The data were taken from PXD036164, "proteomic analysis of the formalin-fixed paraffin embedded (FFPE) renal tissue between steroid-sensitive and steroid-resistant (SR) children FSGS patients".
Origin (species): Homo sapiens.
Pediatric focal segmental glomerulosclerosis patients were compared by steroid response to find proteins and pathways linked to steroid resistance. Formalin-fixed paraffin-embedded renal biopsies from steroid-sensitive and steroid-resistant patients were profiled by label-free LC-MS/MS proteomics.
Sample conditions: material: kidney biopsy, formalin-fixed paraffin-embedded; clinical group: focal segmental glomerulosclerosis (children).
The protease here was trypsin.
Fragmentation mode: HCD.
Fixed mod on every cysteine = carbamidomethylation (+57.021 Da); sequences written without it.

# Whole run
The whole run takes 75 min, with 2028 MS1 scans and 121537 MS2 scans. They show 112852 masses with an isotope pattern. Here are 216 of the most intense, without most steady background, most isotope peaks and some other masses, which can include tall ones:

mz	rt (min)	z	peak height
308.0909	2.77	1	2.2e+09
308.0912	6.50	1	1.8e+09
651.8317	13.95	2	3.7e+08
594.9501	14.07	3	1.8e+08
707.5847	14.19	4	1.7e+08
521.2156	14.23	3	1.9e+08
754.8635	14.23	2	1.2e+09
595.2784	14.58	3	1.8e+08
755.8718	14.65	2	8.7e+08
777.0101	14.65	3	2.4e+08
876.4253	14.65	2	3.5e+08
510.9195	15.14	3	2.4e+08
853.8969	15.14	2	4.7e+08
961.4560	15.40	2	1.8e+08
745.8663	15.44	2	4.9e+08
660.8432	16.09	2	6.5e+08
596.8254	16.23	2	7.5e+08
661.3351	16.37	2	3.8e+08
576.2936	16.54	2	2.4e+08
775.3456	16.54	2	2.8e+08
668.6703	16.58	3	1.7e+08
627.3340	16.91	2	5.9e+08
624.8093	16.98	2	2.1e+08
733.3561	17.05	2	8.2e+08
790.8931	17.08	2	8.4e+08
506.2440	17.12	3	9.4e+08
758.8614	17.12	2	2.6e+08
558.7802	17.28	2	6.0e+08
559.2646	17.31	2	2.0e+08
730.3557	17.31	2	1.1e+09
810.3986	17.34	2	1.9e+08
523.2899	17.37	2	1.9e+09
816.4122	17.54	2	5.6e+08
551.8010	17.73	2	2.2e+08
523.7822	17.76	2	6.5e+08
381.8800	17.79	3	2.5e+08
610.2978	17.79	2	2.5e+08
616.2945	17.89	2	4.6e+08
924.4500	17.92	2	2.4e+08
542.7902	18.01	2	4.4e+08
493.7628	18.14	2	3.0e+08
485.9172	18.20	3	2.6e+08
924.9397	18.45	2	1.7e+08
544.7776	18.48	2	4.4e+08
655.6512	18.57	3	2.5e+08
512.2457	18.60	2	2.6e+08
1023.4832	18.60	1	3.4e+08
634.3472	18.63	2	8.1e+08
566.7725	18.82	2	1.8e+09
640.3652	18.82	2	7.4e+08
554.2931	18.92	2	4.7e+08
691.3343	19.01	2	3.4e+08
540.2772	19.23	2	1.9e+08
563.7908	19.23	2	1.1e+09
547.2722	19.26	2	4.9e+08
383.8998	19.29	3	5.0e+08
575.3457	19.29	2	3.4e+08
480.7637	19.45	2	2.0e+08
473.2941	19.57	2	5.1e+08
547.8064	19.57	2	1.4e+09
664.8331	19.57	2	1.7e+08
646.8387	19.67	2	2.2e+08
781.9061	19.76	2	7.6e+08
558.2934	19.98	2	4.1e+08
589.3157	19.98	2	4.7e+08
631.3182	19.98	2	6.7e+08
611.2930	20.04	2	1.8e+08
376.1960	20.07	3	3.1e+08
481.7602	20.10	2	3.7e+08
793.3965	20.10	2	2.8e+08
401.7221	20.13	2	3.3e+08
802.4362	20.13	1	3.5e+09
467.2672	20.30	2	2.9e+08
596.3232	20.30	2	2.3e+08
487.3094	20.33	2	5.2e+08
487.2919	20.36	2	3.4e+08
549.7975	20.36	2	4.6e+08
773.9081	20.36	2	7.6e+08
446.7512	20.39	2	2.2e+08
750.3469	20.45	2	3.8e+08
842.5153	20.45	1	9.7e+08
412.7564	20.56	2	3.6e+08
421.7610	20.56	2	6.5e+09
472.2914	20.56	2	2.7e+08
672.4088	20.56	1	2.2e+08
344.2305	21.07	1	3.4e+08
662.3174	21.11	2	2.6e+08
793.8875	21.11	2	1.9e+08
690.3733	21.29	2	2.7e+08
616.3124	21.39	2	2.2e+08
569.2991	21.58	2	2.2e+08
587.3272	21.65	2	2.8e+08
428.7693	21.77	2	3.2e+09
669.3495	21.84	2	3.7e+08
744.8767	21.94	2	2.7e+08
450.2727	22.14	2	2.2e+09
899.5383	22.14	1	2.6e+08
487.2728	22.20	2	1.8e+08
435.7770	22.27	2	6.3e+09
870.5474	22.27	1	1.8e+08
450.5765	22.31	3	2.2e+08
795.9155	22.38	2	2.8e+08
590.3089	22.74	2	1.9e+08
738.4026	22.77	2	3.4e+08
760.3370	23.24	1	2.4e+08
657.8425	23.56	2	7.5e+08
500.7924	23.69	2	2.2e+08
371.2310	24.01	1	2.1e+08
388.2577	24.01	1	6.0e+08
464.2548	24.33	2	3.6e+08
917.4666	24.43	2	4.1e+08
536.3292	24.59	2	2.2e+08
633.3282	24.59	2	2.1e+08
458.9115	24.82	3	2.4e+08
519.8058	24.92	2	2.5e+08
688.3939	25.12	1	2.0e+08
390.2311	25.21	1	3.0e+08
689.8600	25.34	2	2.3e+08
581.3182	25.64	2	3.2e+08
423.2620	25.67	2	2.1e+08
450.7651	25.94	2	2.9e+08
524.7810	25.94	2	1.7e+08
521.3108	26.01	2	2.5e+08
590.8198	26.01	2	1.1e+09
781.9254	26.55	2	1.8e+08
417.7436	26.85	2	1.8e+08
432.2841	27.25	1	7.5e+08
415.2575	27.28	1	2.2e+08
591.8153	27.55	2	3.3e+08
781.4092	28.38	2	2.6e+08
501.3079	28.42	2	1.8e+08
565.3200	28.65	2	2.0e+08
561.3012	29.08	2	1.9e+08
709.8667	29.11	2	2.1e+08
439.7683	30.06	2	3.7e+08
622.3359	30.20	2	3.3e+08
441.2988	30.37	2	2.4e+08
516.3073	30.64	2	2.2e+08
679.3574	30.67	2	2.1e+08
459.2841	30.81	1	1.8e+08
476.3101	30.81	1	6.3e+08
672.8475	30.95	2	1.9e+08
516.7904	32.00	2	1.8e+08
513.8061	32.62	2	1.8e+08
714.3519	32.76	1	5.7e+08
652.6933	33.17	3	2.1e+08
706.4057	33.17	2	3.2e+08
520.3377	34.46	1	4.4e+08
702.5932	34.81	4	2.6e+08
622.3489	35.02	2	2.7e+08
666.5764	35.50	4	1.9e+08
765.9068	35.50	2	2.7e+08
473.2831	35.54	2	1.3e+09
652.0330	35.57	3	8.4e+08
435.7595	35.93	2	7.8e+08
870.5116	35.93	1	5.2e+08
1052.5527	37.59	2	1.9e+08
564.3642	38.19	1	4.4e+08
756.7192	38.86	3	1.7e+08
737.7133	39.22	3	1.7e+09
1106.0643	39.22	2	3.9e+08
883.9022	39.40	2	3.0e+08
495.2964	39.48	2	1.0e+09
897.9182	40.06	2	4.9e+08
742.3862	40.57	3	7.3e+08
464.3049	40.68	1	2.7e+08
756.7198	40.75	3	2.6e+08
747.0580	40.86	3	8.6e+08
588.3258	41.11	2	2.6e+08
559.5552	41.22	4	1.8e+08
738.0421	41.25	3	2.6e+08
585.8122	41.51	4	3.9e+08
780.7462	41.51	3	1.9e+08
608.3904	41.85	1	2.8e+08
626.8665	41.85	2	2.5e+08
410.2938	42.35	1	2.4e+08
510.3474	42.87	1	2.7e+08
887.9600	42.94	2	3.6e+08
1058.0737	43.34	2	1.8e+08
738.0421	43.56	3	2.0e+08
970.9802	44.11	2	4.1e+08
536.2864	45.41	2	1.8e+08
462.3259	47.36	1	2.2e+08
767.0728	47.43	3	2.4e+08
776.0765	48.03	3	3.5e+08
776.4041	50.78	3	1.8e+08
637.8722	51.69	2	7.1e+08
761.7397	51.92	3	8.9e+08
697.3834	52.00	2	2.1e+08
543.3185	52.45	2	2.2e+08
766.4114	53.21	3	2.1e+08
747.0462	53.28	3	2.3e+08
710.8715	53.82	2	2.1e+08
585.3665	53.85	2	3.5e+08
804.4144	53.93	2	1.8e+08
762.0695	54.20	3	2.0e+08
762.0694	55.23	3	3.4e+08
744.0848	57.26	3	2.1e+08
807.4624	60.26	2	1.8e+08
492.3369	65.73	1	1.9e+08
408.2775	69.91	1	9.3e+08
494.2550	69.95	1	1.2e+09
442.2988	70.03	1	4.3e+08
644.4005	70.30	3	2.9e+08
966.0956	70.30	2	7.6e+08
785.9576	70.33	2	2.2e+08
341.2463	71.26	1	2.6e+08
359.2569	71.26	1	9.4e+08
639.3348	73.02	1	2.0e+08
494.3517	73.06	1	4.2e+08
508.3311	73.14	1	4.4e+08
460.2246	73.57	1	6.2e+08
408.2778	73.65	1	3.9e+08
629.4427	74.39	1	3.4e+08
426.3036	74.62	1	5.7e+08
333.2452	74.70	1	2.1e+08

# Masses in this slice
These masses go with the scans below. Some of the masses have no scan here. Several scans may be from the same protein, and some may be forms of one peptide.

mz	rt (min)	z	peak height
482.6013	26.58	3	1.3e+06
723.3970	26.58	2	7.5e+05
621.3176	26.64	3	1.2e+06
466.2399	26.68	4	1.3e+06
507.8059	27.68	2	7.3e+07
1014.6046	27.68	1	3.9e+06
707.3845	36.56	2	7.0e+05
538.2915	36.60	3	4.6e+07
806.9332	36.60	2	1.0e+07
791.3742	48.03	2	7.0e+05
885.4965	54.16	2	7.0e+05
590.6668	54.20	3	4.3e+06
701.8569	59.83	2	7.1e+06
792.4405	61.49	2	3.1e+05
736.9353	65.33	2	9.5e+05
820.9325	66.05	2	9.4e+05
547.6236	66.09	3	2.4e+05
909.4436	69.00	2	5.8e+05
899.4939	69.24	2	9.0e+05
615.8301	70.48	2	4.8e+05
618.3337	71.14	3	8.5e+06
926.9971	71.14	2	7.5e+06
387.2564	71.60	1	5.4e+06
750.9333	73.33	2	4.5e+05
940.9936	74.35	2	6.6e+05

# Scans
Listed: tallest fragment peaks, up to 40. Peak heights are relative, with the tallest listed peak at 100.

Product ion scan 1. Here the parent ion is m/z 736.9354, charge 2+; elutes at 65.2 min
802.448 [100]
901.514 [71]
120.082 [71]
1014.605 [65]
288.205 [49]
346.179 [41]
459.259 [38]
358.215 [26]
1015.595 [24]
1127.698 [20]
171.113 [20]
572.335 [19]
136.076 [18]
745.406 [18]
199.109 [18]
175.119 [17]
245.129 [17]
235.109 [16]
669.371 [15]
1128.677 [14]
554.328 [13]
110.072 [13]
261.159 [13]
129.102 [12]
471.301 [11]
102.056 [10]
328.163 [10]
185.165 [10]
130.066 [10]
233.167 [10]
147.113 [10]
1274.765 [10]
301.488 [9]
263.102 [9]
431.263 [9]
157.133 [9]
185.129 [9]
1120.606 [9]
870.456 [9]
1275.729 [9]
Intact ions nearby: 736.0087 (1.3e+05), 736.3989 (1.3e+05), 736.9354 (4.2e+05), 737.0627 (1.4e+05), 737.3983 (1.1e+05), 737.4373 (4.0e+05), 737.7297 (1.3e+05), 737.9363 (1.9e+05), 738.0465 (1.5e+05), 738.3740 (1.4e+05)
Peptide matches:
1) TPFLLVGTQIDLR: 99%
Protein: Cell division control protein 42 homolog (CDC42, P60953)
Annotated peaks:
120.08	imm. F
171.11	a2
175.12	y1
199.11	b2
233.17	int. FL-CO
245.13	int. PF
261.16	int. FL
288.21	y2
328.16	b3-H2O
346.18	b3
358.22	int. PFL
459.26	b4
471.30	int. PFLL
554.33	b5-H2O
572.34	b5
745.41	y6
802.45	y7
901.51	y8
1014.61	y9
1127.70	y10
1274.77	y11

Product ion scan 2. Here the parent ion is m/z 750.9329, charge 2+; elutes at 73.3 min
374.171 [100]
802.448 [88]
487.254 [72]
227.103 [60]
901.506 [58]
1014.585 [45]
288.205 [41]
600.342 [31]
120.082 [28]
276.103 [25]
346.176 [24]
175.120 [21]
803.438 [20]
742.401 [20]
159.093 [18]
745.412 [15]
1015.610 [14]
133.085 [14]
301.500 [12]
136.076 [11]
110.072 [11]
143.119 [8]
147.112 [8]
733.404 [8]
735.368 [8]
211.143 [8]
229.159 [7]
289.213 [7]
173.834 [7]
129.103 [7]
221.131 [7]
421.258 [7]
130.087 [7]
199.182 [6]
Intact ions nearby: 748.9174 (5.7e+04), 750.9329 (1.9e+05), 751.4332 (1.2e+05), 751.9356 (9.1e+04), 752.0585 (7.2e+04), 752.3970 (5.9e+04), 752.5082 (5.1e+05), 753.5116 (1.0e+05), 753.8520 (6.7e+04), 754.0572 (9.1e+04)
Compared with scan 1, this peptide measures about 28.00 Da heavier. Shared peaks include that scan's y1, y2, y6, y7, y8 and y9. Moved by the same mass: scan 1's b2 to 227.10, b3 to 374.17, b4 to 487.25, b5 to 600.34.
Peptide matches:
1) (+27.99)-TPFLLVGTQIDLR: 85%
Protein: Cell division control protein 42 homolog (CDC42, P60953)
Annotated peaks:
120.08	imm. F
175.12	y1
227.10	b2
288.21	y2
346.18	a3
374.17	b3
487.25	b4
600.34	b5
742.40	p-NH3++
745.41	y6
802.45	y7
901.51	y8
1014.59	y9

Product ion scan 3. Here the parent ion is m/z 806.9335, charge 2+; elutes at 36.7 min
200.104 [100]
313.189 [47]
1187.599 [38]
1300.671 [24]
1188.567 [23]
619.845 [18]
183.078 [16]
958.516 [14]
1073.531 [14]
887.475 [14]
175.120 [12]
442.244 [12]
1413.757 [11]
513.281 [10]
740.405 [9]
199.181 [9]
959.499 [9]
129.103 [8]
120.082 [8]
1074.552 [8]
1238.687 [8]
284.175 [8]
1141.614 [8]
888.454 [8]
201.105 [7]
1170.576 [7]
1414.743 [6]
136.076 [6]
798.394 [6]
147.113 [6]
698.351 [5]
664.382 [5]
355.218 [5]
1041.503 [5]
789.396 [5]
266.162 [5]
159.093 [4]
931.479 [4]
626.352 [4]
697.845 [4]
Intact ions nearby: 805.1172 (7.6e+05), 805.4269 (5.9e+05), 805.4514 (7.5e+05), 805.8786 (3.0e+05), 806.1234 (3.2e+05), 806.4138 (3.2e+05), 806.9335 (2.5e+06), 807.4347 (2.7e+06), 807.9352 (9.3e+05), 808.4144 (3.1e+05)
Peptide matches:
1) AQIINDAFNLASAHK: 99%
Protein: Aminopeptidase N (ANPEP, P15144)
Annotated peaks:
120.08	imm. F
129.10	y1-H2O
147.11	y1
183.08	b2-NH3
200.10	b2
201.11	b2 iso1
266.16	y2-H2O
284.18	y2
313.19	b3
442.24	y4
513.28	y5
740.41	y7
887.48	y8
958.52	y9
1073.53	y10
1170.58	y11-NH3
1187.60	y11
1300.67	y12
1413.76	y13

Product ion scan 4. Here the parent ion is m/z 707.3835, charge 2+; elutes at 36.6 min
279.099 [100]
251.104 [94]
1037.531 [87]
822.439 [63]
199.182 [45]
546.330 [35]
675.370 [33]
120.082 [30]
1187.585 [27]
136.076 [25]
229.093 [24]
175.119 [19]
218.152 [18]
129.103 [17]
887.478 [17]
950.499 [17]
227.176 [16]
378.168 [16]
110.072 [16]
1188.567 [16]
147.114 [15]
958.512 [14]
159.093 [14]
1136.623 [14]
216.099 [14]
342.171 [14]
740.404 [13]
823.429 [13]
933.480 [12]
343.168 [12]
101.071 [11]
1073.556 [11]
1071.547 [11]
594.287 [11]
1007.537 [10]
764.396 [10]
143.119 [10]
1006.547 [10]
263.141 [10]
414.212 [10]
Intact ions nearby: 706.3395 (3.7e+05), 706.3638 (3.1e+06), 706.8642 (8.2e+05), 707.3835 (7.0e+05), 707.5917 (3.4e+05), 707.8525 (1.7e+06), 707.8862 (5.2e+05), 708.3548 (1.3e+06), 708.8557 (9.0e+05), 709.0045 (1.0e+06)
Relative to scan 3, the neutral mass is about 199.10 Da lighter. Shared peaks include that scan's y1, y7, y8, y9 and y11.
Peptide matches:
1) IINDAFNLASAHK: 99%
Protein: Aminopeptidase N (ANPEP, P15144)
Annotated peaks:
110.07	imm. H
120.08	imm. F
129.10	y1-H2O
147.11	y1
199.18	a2
227.18	b2
594.29	y11++
740.40	y7
887.48	y8
958.51	y9
1073.56	y10
1187.59	y11

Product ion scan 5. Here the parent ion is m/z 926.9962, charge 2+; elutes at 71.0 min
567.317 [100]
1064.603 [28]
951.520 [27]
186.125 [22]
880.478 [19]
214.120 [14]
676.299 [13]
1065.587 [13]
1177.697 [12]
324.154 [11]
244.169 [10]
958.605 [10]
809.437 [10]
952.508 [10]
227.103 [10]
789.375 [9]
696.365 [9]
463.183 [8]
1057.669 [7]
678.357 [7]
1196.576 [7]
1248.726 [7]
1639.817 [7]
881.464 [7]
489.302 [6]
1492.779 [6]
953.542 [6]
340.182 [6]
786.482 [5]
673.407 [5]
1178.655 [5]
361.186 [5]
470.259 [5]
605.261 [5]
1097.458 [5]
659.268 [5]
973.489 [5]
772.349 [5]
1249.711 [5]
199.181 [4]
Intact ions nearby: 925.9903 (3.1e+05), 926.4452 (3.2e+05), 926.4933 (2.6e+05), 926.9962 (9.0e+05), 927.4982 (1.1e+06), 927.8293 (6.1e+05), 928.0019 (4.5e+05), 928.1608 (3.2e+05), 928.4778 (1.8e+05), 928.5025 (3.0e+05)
Peptide matches:
1) NVFDEAILAALEPPEPK: 99%
Protein: Cell division control protein 42 homolog (CDC42, P60953)
Annotated peaks:
186.13	a2
214.12	b2
227.10	int. EP
244.17	y2
324.15	int. EPP
361.19	b3
463.18	int. FDEA
470.26	y4
567.32	y5
605.26	b5
659.27	b6-NH3
676.30	b6
678.36	y6-H2O
696.37	y6
772.35	b7-NH3
789.38	b7
809.44	y7
880.48	y8
951.52	y9
973.49	b9
1064.60	y10
1177.70	y11
1248.73	y12
1492.78	y14

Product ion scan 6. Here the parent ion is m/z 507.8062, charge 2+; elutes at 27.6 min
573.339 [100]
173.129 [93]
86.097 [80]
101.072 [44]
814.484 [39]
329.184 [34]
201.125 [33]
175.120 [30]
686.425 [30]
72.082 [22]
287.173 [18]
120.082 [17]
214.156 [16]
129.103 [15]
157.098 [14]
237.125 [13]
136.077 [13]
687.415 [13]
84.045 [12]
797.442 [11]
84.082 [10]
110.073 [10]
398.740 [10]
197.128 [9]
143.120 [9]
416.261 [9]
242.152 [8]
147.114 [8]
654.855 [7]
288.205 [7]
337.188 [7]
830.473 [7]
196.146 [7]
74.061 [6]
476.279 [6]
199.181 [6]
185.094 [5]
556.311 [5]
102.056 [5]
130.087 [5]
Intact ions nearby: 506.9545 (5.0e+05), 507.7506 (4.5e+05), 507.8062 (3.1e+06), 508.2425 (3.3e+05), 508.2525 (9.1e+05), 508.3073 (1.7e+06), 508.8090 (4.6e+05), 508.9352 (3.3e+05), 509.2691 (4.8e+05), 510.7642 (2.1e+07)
Peptide matches:
1) SIQLPTTVR: 99%
Protein: Aminopeptidase N (ANPEP, P15144)
Annotated peaks:
72.08	imm. V
74.06	imm. T
84.05	imm. Q-NH3
86.10	imm. L/I
101.07	imm. Q
173.13	a2
175.12	y1
201.13	b2
214.16	int. IQ-CO
242.15	int. IQ
287.17	y5++
329.18	b3
398.74	y7-H2O++
556.31	y5-NH3
573.34	y5
686.43	y6
814.48	y7

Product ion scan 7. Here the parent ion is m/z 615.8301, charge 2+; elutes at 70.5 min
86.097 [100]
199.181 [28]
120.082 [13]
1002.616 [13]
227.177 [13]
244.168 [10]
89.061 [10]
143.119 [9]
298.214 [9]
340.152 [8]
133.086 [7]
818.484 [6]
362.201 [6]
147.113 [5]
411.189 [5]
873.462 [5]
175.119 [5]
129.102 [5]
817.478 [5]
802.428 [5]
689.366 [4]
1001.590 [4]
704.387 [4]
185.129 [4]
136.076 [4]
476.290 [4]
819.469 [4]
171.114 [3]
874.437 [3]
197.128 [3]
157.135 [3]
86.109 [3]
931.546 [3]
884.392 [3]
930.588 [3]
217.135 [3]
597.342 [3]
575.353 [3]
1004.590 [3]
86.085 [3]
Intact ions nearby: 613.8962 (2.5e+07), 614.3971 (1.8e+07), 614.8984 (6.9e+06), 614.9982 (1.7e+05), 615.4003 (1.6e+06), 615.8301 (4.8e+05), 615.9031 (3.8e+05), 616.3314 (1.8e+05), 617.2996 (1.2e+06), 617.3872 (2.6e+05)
Peptide matches:
1) (+27.99)-DLTALSNMLPK: 40%
Protein: Aminopeptidase N (ANPEP, P15144), if the peptide is right
Annotated peaks:
86.10	imm. L/I
129.10	y1-H2O
147.11	y1
157.14	int. AL-CO
185.13	int. AL
244.17	y2
340.15	b3-H2O
411.19	b4-H2O
689.37	y6

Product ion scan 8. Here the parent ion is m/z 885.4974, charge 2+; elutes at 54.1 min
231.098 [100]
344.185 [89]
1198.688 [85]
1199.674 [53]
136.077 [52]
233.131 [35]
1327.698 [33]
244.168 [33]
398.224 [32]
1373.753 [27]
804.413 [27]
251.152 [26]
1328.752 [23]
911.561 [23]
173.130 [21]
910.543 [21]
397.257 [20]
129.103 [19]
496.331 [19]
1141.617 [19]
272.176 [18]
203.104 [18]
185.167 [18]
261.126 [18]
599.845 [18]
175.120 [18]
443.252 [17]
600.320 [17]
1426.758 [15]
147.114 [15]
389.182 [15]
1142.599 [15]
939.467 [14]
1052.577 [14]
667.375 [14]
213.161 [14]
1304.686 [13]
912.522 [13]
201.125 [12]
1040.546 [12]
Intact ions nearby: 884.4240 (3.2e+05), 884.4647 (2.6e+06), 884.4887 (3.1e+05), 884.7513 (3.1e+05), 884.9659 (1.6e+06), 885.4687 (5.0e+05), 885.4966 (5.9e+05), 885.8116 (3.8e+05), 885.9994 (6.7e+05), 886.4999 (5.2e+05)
Peptide matches:
1) TELVEPTEYLVVHLK: 99%
Protein: Aminopeptidase N (ANPEP, P15144)
Annotated peaks:
129.10	y1-H2O
136.08	imm. Y
147.11	y1
185.17	int. LV-CO
203.10	a2
213.16	int. LV
231.10	b2
251.15	int. HL
344.19	b3
397.26	y3
443.25	b4
496.33	y4
599.85	y10++
1198.69	y10

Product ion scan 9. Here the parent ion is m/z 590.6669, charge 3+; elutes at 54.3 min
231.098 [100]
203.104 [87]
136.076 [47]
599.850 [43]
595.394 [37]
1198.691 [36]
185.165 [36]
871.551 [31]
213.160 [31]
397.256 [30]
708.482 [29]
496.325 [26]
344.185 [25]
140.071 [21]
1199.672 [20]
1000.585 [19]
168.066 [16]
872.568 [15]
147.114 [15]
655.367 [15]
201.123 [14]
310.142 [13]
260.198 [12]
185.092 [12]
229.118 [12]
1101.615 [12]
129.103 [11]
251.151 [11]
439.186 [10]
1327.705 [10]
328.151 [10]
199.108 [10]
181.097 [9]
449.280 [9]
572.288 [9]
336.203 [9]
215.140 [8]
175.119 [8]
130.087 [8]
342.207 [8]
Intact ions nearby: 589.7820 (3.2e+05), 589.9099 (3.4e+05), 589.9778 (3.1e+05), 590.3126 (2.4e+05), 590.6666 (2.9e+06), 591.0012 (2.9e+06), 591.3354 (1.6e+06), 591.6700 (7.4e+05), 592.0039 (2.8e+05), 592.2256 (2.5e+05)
The same neutral mass as scan 8, at another charge and at about the same time. The peaks in common include that scan's b2, b3, y1, y3, y4, y10 and y10++.
Peptide matches:
1) TELVEPTEYLVVHLK: 99%
Protein: Aminopeptidase N (ANPEP, P15144)
Annotated peaks:
129.10	y1-H2O
130.09	y1-NH3
136.08	imm. Y
147.11	y1
181.10	int. PT-H2O
185.17	int. LV-CO
199.11	int. PT
201.12	int. VE-CO
203.10	a2
213.16	int. LV
229.12	int. VE
231.10	b2
251.15	int. HL
260.20	y2
310.14	int. EPT-H2O
328.15	int. EPT
336.20	int. VVH
344.19	b3
397.26	y3
496.33	y4
572.29	b5
595.39	y5
599.85	y10++
655.37	y11-H2O++
708.48	y6
871.55	y7
1000.59	y8
1101.62	y9
1198.69	y10
1327.71	y11

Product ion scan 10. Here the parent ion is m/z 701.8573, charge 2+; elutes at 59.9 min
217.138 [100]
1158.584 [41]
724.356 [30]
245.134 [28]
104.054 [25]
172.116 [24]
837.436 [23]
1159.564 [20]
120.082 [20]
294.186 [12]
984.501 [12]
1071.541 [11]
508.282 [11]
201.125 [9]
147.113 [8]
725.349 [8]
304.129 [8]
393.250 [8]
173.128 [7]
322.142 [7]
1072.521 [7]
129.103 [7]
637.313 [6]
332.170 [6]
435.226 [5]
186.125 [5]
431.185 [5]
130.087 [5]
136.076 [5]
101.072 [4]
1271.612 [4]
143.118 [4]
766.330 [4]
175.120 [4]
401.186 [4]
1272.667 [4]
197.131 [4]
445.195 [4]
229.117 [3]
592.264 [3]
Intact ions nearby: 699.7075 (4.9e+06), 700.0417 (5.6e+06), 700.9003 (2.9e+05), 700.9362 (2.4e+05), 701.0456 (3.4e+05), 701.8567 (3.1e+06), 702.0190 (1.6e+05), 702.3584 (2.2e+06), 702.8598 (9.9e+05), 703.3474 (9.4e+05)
Peptide matches:
1) MLSSFLSEDVFK: 99%
Protein: Aminopeptidase N (ANPEP, P15144)
Annotated peaks:
104.05	imm. M
120.08	imm. F
129.10	y1-H2O
130.09	y1-NH3
147.11	y1
173.13	int. LS-CO
201.13	int. LS
217.14	a2
245.13	b2
294.19	y2
304.13	int. SSF-H2O
322.14	int. SSF
332.17	b3
393.25	y3
401.19	b4-H2O
435.23	int. LSSF
445.20	int. LSED
508.28	y4
637.31	y5
724.36	y6
837.44	y7
984.50	y8
1071.54	y9
1158.58	y10

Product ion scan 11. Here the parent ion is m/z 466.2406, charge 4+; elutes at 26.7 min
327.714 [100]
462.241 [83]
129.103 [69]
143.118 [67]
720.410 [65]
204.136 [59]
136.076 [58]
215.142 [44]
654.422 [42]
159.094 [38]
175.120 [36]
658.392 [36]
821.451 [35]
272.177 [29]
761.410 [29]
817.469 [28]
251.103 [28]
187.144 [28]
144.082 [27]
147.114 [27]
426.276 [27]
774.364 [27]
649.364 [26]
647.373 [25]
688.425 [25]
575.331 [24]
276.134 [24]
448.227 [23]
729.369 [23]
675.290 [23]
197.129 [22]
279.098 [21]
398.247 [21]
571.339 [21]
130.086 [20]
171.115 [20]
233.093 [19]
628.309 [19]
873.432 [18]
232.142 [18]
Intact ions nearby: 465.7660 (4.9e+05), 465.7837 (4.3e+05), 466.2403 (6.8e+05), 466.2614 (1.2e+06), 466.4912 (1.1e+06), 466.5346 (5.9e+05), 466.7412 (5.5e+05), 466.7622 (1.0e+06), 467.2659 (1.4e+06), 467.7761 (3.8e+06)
Peptide matches:
1) HHLGDDVVLFTTDGAHK: 90%
Protein: Beta-galactosidase (GLB1, P16278)
Annotated peaks:
129.10	y1-H2O
130.09	y1-NH3
147.11	y1
628.31	y6
675.29	b6
774.36	b7
873.43	b8

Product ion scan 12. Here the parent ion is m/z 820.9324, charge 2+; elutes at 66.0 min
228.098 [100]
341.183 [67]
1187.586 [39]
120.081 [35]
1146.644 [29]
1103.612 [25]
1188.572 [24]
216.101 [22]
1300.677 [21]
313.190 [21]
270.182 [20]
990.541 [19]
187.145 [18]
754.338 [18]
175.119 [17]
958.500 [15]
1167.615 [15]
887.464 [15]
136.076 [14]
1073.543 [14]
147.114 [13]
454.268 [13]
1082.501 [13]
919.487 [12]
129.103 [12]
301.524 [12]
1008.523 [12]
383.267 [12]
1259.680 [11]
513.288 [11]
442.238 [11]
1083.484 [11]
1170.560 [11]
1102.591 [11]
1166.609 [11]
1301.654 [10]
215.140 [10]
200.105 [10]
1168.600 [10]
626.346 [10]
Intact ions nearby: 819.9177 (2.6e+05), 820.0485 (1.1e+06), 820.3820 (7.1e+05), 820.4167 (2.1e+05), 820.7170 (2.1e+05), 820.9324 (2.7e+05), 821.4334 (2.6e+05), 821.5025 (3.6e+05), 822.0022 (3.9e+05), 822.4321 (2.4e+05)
Relative to scan 3, this peptide measures about 28.00 Da heavier. The peaks in common include that scan's y1, y4, y8, y9, y10, y11 and y12. Shifted by that mass: that scan's b2 to 228.10, b3 to 341.18.
Peptide matches:
1) (+27.99)-AQIINDAFNLASAHK: 85%
Protein: Aminopeptidase N (ANPEP, P15144)
Annotated peaks:
120.08	imm. F
129.10	y1-H2O
147.11	y1
200.11	a2
228.10	b2
313.19	a3
341.18	b3
442.24	y4
454.27	b4
887.46	y8
958.50	y9
1073.54	y10
1170.56	y11-NH3
1187.59	y11
1300.68	y12

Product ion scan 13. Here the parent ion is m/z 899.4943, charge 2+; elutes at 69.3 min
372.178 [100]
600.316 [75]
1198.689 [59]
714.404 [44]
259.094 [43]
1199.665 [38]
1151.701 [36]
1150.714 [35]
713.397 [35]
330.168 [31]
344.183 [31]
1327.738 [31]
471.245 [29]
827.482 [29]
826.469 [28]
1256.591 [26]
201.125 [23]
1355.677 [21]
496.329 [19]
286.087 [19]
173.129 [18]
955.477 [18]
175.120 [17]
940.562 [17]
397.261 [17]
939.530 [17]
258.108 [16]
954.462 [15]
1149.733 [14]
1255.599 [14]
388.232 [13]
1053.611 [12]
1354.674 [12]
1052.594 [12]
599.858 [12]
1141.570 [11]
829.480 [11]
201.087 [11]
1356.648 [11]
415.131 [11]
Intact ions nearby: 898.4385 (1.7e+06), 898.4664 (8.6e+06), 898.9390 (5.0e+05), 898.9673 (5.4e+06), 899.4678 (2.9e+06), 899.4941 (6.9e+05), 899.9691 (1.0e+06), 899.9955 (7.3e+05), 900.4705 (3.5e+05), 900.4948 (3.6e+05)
Peptide matches:
1) (+27.99)-TELVEPTEYLVVHLK: 30%
2) T(+27.99)ELVEPTEYLVVHLK: 5%
Protein: Aminopeptidase N (ANPEP, P15144), if the peptide is right
Annotated peaks for the leading candidate:
259.09	b2
344.18	a3
372.18	b3
397.26	y3
471.25	b4
496.33	y4
1198.69	y10
1327.74	y11

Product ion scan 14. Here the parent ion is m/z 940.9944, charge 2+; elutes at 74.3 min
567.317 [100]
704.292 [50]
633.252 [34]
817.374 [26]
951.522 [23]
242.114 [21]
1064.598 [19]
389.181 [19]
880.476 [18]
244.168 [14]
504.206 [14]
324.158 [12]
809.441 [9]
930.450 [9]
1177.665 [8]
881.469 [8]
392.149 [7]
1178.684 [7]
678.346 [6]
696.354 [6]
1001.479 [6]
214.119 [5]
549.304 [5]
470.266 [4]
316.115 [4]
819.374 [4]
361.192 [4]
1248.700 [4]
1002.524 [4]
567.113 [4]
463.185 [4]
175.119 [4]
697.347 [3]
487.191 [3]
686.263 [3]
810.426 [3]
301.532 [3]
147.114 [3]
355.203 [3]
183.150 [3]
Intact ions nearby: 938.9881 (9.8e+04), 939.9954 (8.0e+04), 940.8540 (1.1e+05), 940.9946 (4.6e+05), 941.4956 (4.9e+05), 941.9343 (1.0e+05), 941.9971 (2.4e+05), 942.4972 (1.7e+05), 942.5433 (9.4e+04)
Relative to scan 5, this peptide measures about 28.00 Da heavier. Shared peaks include that scan's y4, y5, y6, y7, y8, y9, y10 and y12. Moved by the same mass: that scan's b2 to 242.11, b3 to 389.18, b5 to 633.25, b6 to 704.29, b7 to 817.37.
Peptide matches:
1) (+27.99)-NVFDEAILAALEPPEPK: 90%
Protein: Cell division control protein 42 homolog (CDC42, P60953)
Annotated peaks:
147.11	y1
214.12	a2
242.11	b2
244.17	y2
316.12	int. DEA
324.16	int. EPP
355.20	y3-H2O
361.19	a3
389.18	b3
463.19	int. FDEA
470.27	y4
487.19	b4-NH3
504.21	b4
549.30	y5-H2O
567.32	y5
633.25	b5
678.35	y6-H2O
696.35	y6
704.29	b6
809.44	y7
817.37	b7
880.48	y8
930.45	b8
951.52	y9
1001.48	b9
1064.60	y10
1177.67	y11
1248.70	y12

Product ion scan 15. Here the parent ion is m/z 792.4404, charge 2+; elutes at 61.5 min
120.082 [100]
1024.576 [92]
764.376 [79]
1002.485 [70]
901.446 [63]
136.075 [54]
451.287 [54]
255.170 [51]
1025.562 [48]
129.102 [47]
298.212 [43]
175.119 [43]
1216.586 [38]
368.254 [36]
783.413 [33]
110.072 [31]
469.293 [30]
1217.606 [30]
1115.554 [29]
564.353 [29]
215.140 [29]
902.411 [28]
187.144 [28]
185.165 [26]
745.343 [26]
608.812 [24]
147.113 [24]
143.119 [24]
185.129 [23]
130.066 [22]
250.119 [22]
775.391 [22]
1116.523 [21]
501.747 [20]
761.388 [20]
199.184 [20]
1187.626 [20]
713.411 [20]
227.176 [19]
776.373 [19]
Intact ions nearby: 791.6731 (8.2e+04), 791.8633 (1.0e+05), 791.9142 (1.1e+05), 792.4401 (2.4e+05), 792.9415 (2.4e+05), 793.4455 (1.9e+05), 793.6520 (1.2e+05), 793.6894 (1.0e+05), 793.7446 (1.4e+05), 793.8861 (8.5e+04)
Peptide matches:
1) (+27.99)-LILTLTHGTAVCTR: 85%
Protein: Fatty acid-binding protein, heart (FABP3, P05413)
Annotated peaks:
110.07	imm. H
175.12	y1
187.14	int. LT-CO
215.14	int. LT
227.18	a2
255.17	b2
368.25	b3
451.29	b4-H2O
469.29	b4
501.75	y9++
608.81	y11++
764.38	y7
783.41	p-H2O++
901.45	y8
1002.49	y9
1115.55	y10

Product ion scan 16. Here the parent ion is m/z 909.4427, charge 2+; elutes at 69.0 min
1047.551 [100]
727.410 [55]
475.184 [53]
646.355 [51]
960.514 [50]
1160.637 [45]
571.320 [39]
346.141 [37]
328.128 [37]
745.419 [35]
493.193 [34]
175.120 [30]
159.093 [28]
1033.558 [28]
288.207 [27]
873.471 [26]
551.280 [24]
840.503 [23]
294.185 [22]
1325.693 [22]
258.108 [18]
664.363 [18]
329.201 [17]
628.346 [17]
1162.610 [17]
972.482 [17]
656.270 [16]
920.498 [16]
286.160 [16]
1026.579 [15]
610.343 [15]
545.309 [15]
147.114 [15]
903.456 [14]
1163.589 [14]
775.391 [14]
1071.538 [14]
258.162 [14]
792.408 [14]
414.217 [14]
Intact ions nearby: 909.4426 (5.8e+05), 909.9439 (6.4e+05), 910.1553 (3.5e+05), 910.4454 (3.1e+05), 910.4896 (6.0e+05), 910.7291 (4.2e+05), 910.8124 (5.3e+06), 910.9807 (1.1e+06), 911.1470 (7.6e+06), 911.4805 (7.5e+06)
Peptide matches:
1) (+27.99)-FSTEYELQQLEQFK: 85%
Protein: Aminopeptidase N (ANPEP, P15144)
Annotated peaks:
147.11	y1
294.19	y2
346.14	b3-H2O
475.18	b4-H2O
493.19	b4
551.28	y4
646.36	y5-H2O
664.36	y5
775.39	y6-NH3
903.46	y7-NH3
920.50	y7
1033.56	y8
1162.61	y9
1325.69	y10

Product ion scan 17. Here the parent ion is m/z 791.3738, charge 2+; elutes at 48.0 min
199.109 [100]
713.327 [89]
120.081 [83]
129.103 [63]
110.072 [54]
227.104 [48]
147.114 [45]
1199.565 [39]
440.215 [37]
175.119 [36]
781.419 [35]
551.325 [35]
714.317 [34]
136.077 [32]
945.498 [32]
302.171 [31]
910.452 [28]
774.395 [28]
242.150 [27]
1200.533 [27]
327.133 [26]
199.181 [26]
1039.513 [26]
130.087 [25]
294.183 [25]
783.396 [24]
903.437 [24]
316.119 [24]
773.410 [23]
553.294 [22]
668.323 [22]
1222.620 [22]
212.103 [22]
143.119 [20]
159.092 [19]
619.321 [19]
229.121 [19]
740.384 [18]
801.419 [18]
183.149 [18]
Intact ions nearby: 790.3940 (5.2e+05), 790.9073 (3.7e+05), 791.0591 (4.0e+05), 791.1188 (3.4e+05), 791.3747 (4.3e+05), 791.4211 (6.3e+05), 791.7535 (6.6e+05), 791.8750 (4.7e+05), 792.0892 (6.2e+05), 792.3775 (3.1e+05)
Peptide matches:
1) GVPECEEMVSGLFK: 99%
Protein: Aminopeptidase N (ANPEP, P15144)
Annotated peaks:
120.08	imm. F
129.10	a2
130.09	y1-NH3
147.11	y1
294.18	y2
551.33	y5
713.33	y12++
781.42	y7
910.45	y8
1039.51	y9
1199.57	y10

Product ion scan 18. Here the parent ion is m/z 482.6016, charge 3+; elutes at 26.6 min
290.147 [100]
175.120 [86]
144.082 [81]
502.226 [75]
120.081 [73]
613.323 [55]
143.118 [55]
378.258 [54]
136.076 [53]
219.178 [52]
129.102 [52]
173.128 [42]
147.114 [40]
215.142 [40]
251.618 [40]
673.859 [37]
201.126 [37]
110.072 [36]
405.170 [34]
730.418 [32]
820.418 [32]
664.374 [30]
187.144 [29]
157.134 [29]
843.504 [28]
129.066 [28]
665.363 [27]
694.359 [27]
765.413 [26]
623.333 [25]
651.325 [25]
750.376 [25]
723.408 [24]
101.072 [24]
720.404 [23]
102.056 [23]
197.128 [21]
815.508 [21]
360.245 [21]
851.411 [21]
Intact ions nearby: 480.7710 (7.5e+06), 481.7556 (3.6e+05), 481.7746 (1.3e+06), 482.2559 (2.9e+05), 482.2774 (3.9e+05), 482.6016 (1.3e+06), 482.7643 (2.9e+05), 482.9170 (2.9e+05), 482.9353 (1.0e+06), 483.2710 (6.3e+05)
Peptide matches:
1) VTLRPYLTPN(+0.98)DR: 99%
Protein: Aminopeptidase N (ANPEP, P15144)
Annotated peaks:
136.08	imm. Y
173.13	a2
175.12	y1
201.13	b2
251.62	y4++
290.15	y2
405.17	y3
502.23	y4
623.33	y10++
673.86	y11++
730.42	b6
843.50	b7

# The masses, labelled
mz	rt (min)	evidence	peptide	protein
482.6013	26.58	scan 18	VTLRPYLTPN(+0.98)DR	ANPEP
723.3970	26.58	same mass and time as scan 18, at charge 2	VTLRPYLTPN(+0.98)DR	ANPEP
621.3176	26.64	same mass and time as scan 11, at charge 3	HHLGDDVVLFTTDGAHK	GLB1
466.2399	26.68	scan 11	HHLGDDVVLFTTDGAHK	GLB1
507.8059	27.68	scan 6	SIQLPTTVR	ANPEP
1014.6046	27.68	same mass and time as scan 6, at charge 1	SIQLPTTVR	ANPEP
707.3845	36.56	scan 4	IINDAFNLASAHK	ANPEP
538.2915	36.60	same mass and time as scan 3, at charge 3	AQIINDAFNLASAHK	ANPEP
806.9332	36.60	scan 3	AQIINDAFNLASAHK	ANPEP
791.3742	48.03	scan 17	GVPECEEMVSGLFK	ANPEP
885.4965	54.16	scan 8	TELVEPTEYLVVHLK	ANPEP
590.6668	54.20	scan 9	TELVEPTEYLVVHLK	ANPEP
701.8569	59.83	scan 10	MLSSFLSEDVFK	ANPEP
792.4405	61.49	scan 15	(+27.99)-LILTLTHGTAVCTR	FABP3
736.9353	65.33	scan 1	TPFLLVGTQIDLR	CDC42
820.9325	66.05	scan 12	(+27.99)-AQIINDAFNLASAHK	ANPEP
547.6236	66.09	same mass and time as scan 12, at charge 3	(+27.99)-AQIINDAFNLASAHK	ANPEP
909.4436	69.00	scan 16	(+27.99)-FSTEYELQQLEQFK	ANPEP
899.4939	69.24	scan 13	(+27.99)-TELVEPTEYLVVHLK (only a guess)	ANPEP, if the peptide is right
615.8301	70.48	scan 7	(+27.99)-DLTALSNMLPK (only a guess)	ANPEP, if the peptide is right
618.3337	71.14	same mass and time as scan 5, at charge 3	NVFDEAILAALEPPEPK	CDC42
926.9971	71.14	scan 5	NVFDEAILAALEPPEPK	CDC42
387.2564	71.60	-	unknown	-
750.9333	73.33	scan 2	(+27.99)-TPFLLVGTQIDLR	CDC42
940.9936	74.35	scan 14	(+27.99)-NVFDEAILAALEPPEPK	CDC42

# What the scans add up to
- Scans 1, 2, 5 and 14: 2 peptides of Cell division control protein 42 homolog (CDC42, P60953). These scans cover residues 108-120 and 167-183 of its 191 residues.
- Scans 3, 4, 6, 8, 9, 10, 12, 16, 17 and 18: 8 peptides of Aminopeptidase N (ANPEP, P15144). These scans cover residues 87-98, 153-167, 486-497, 529-537, 659-673, 764-777 and 909-922 of its 967 residues. Scans 7 and 13 may belong here too.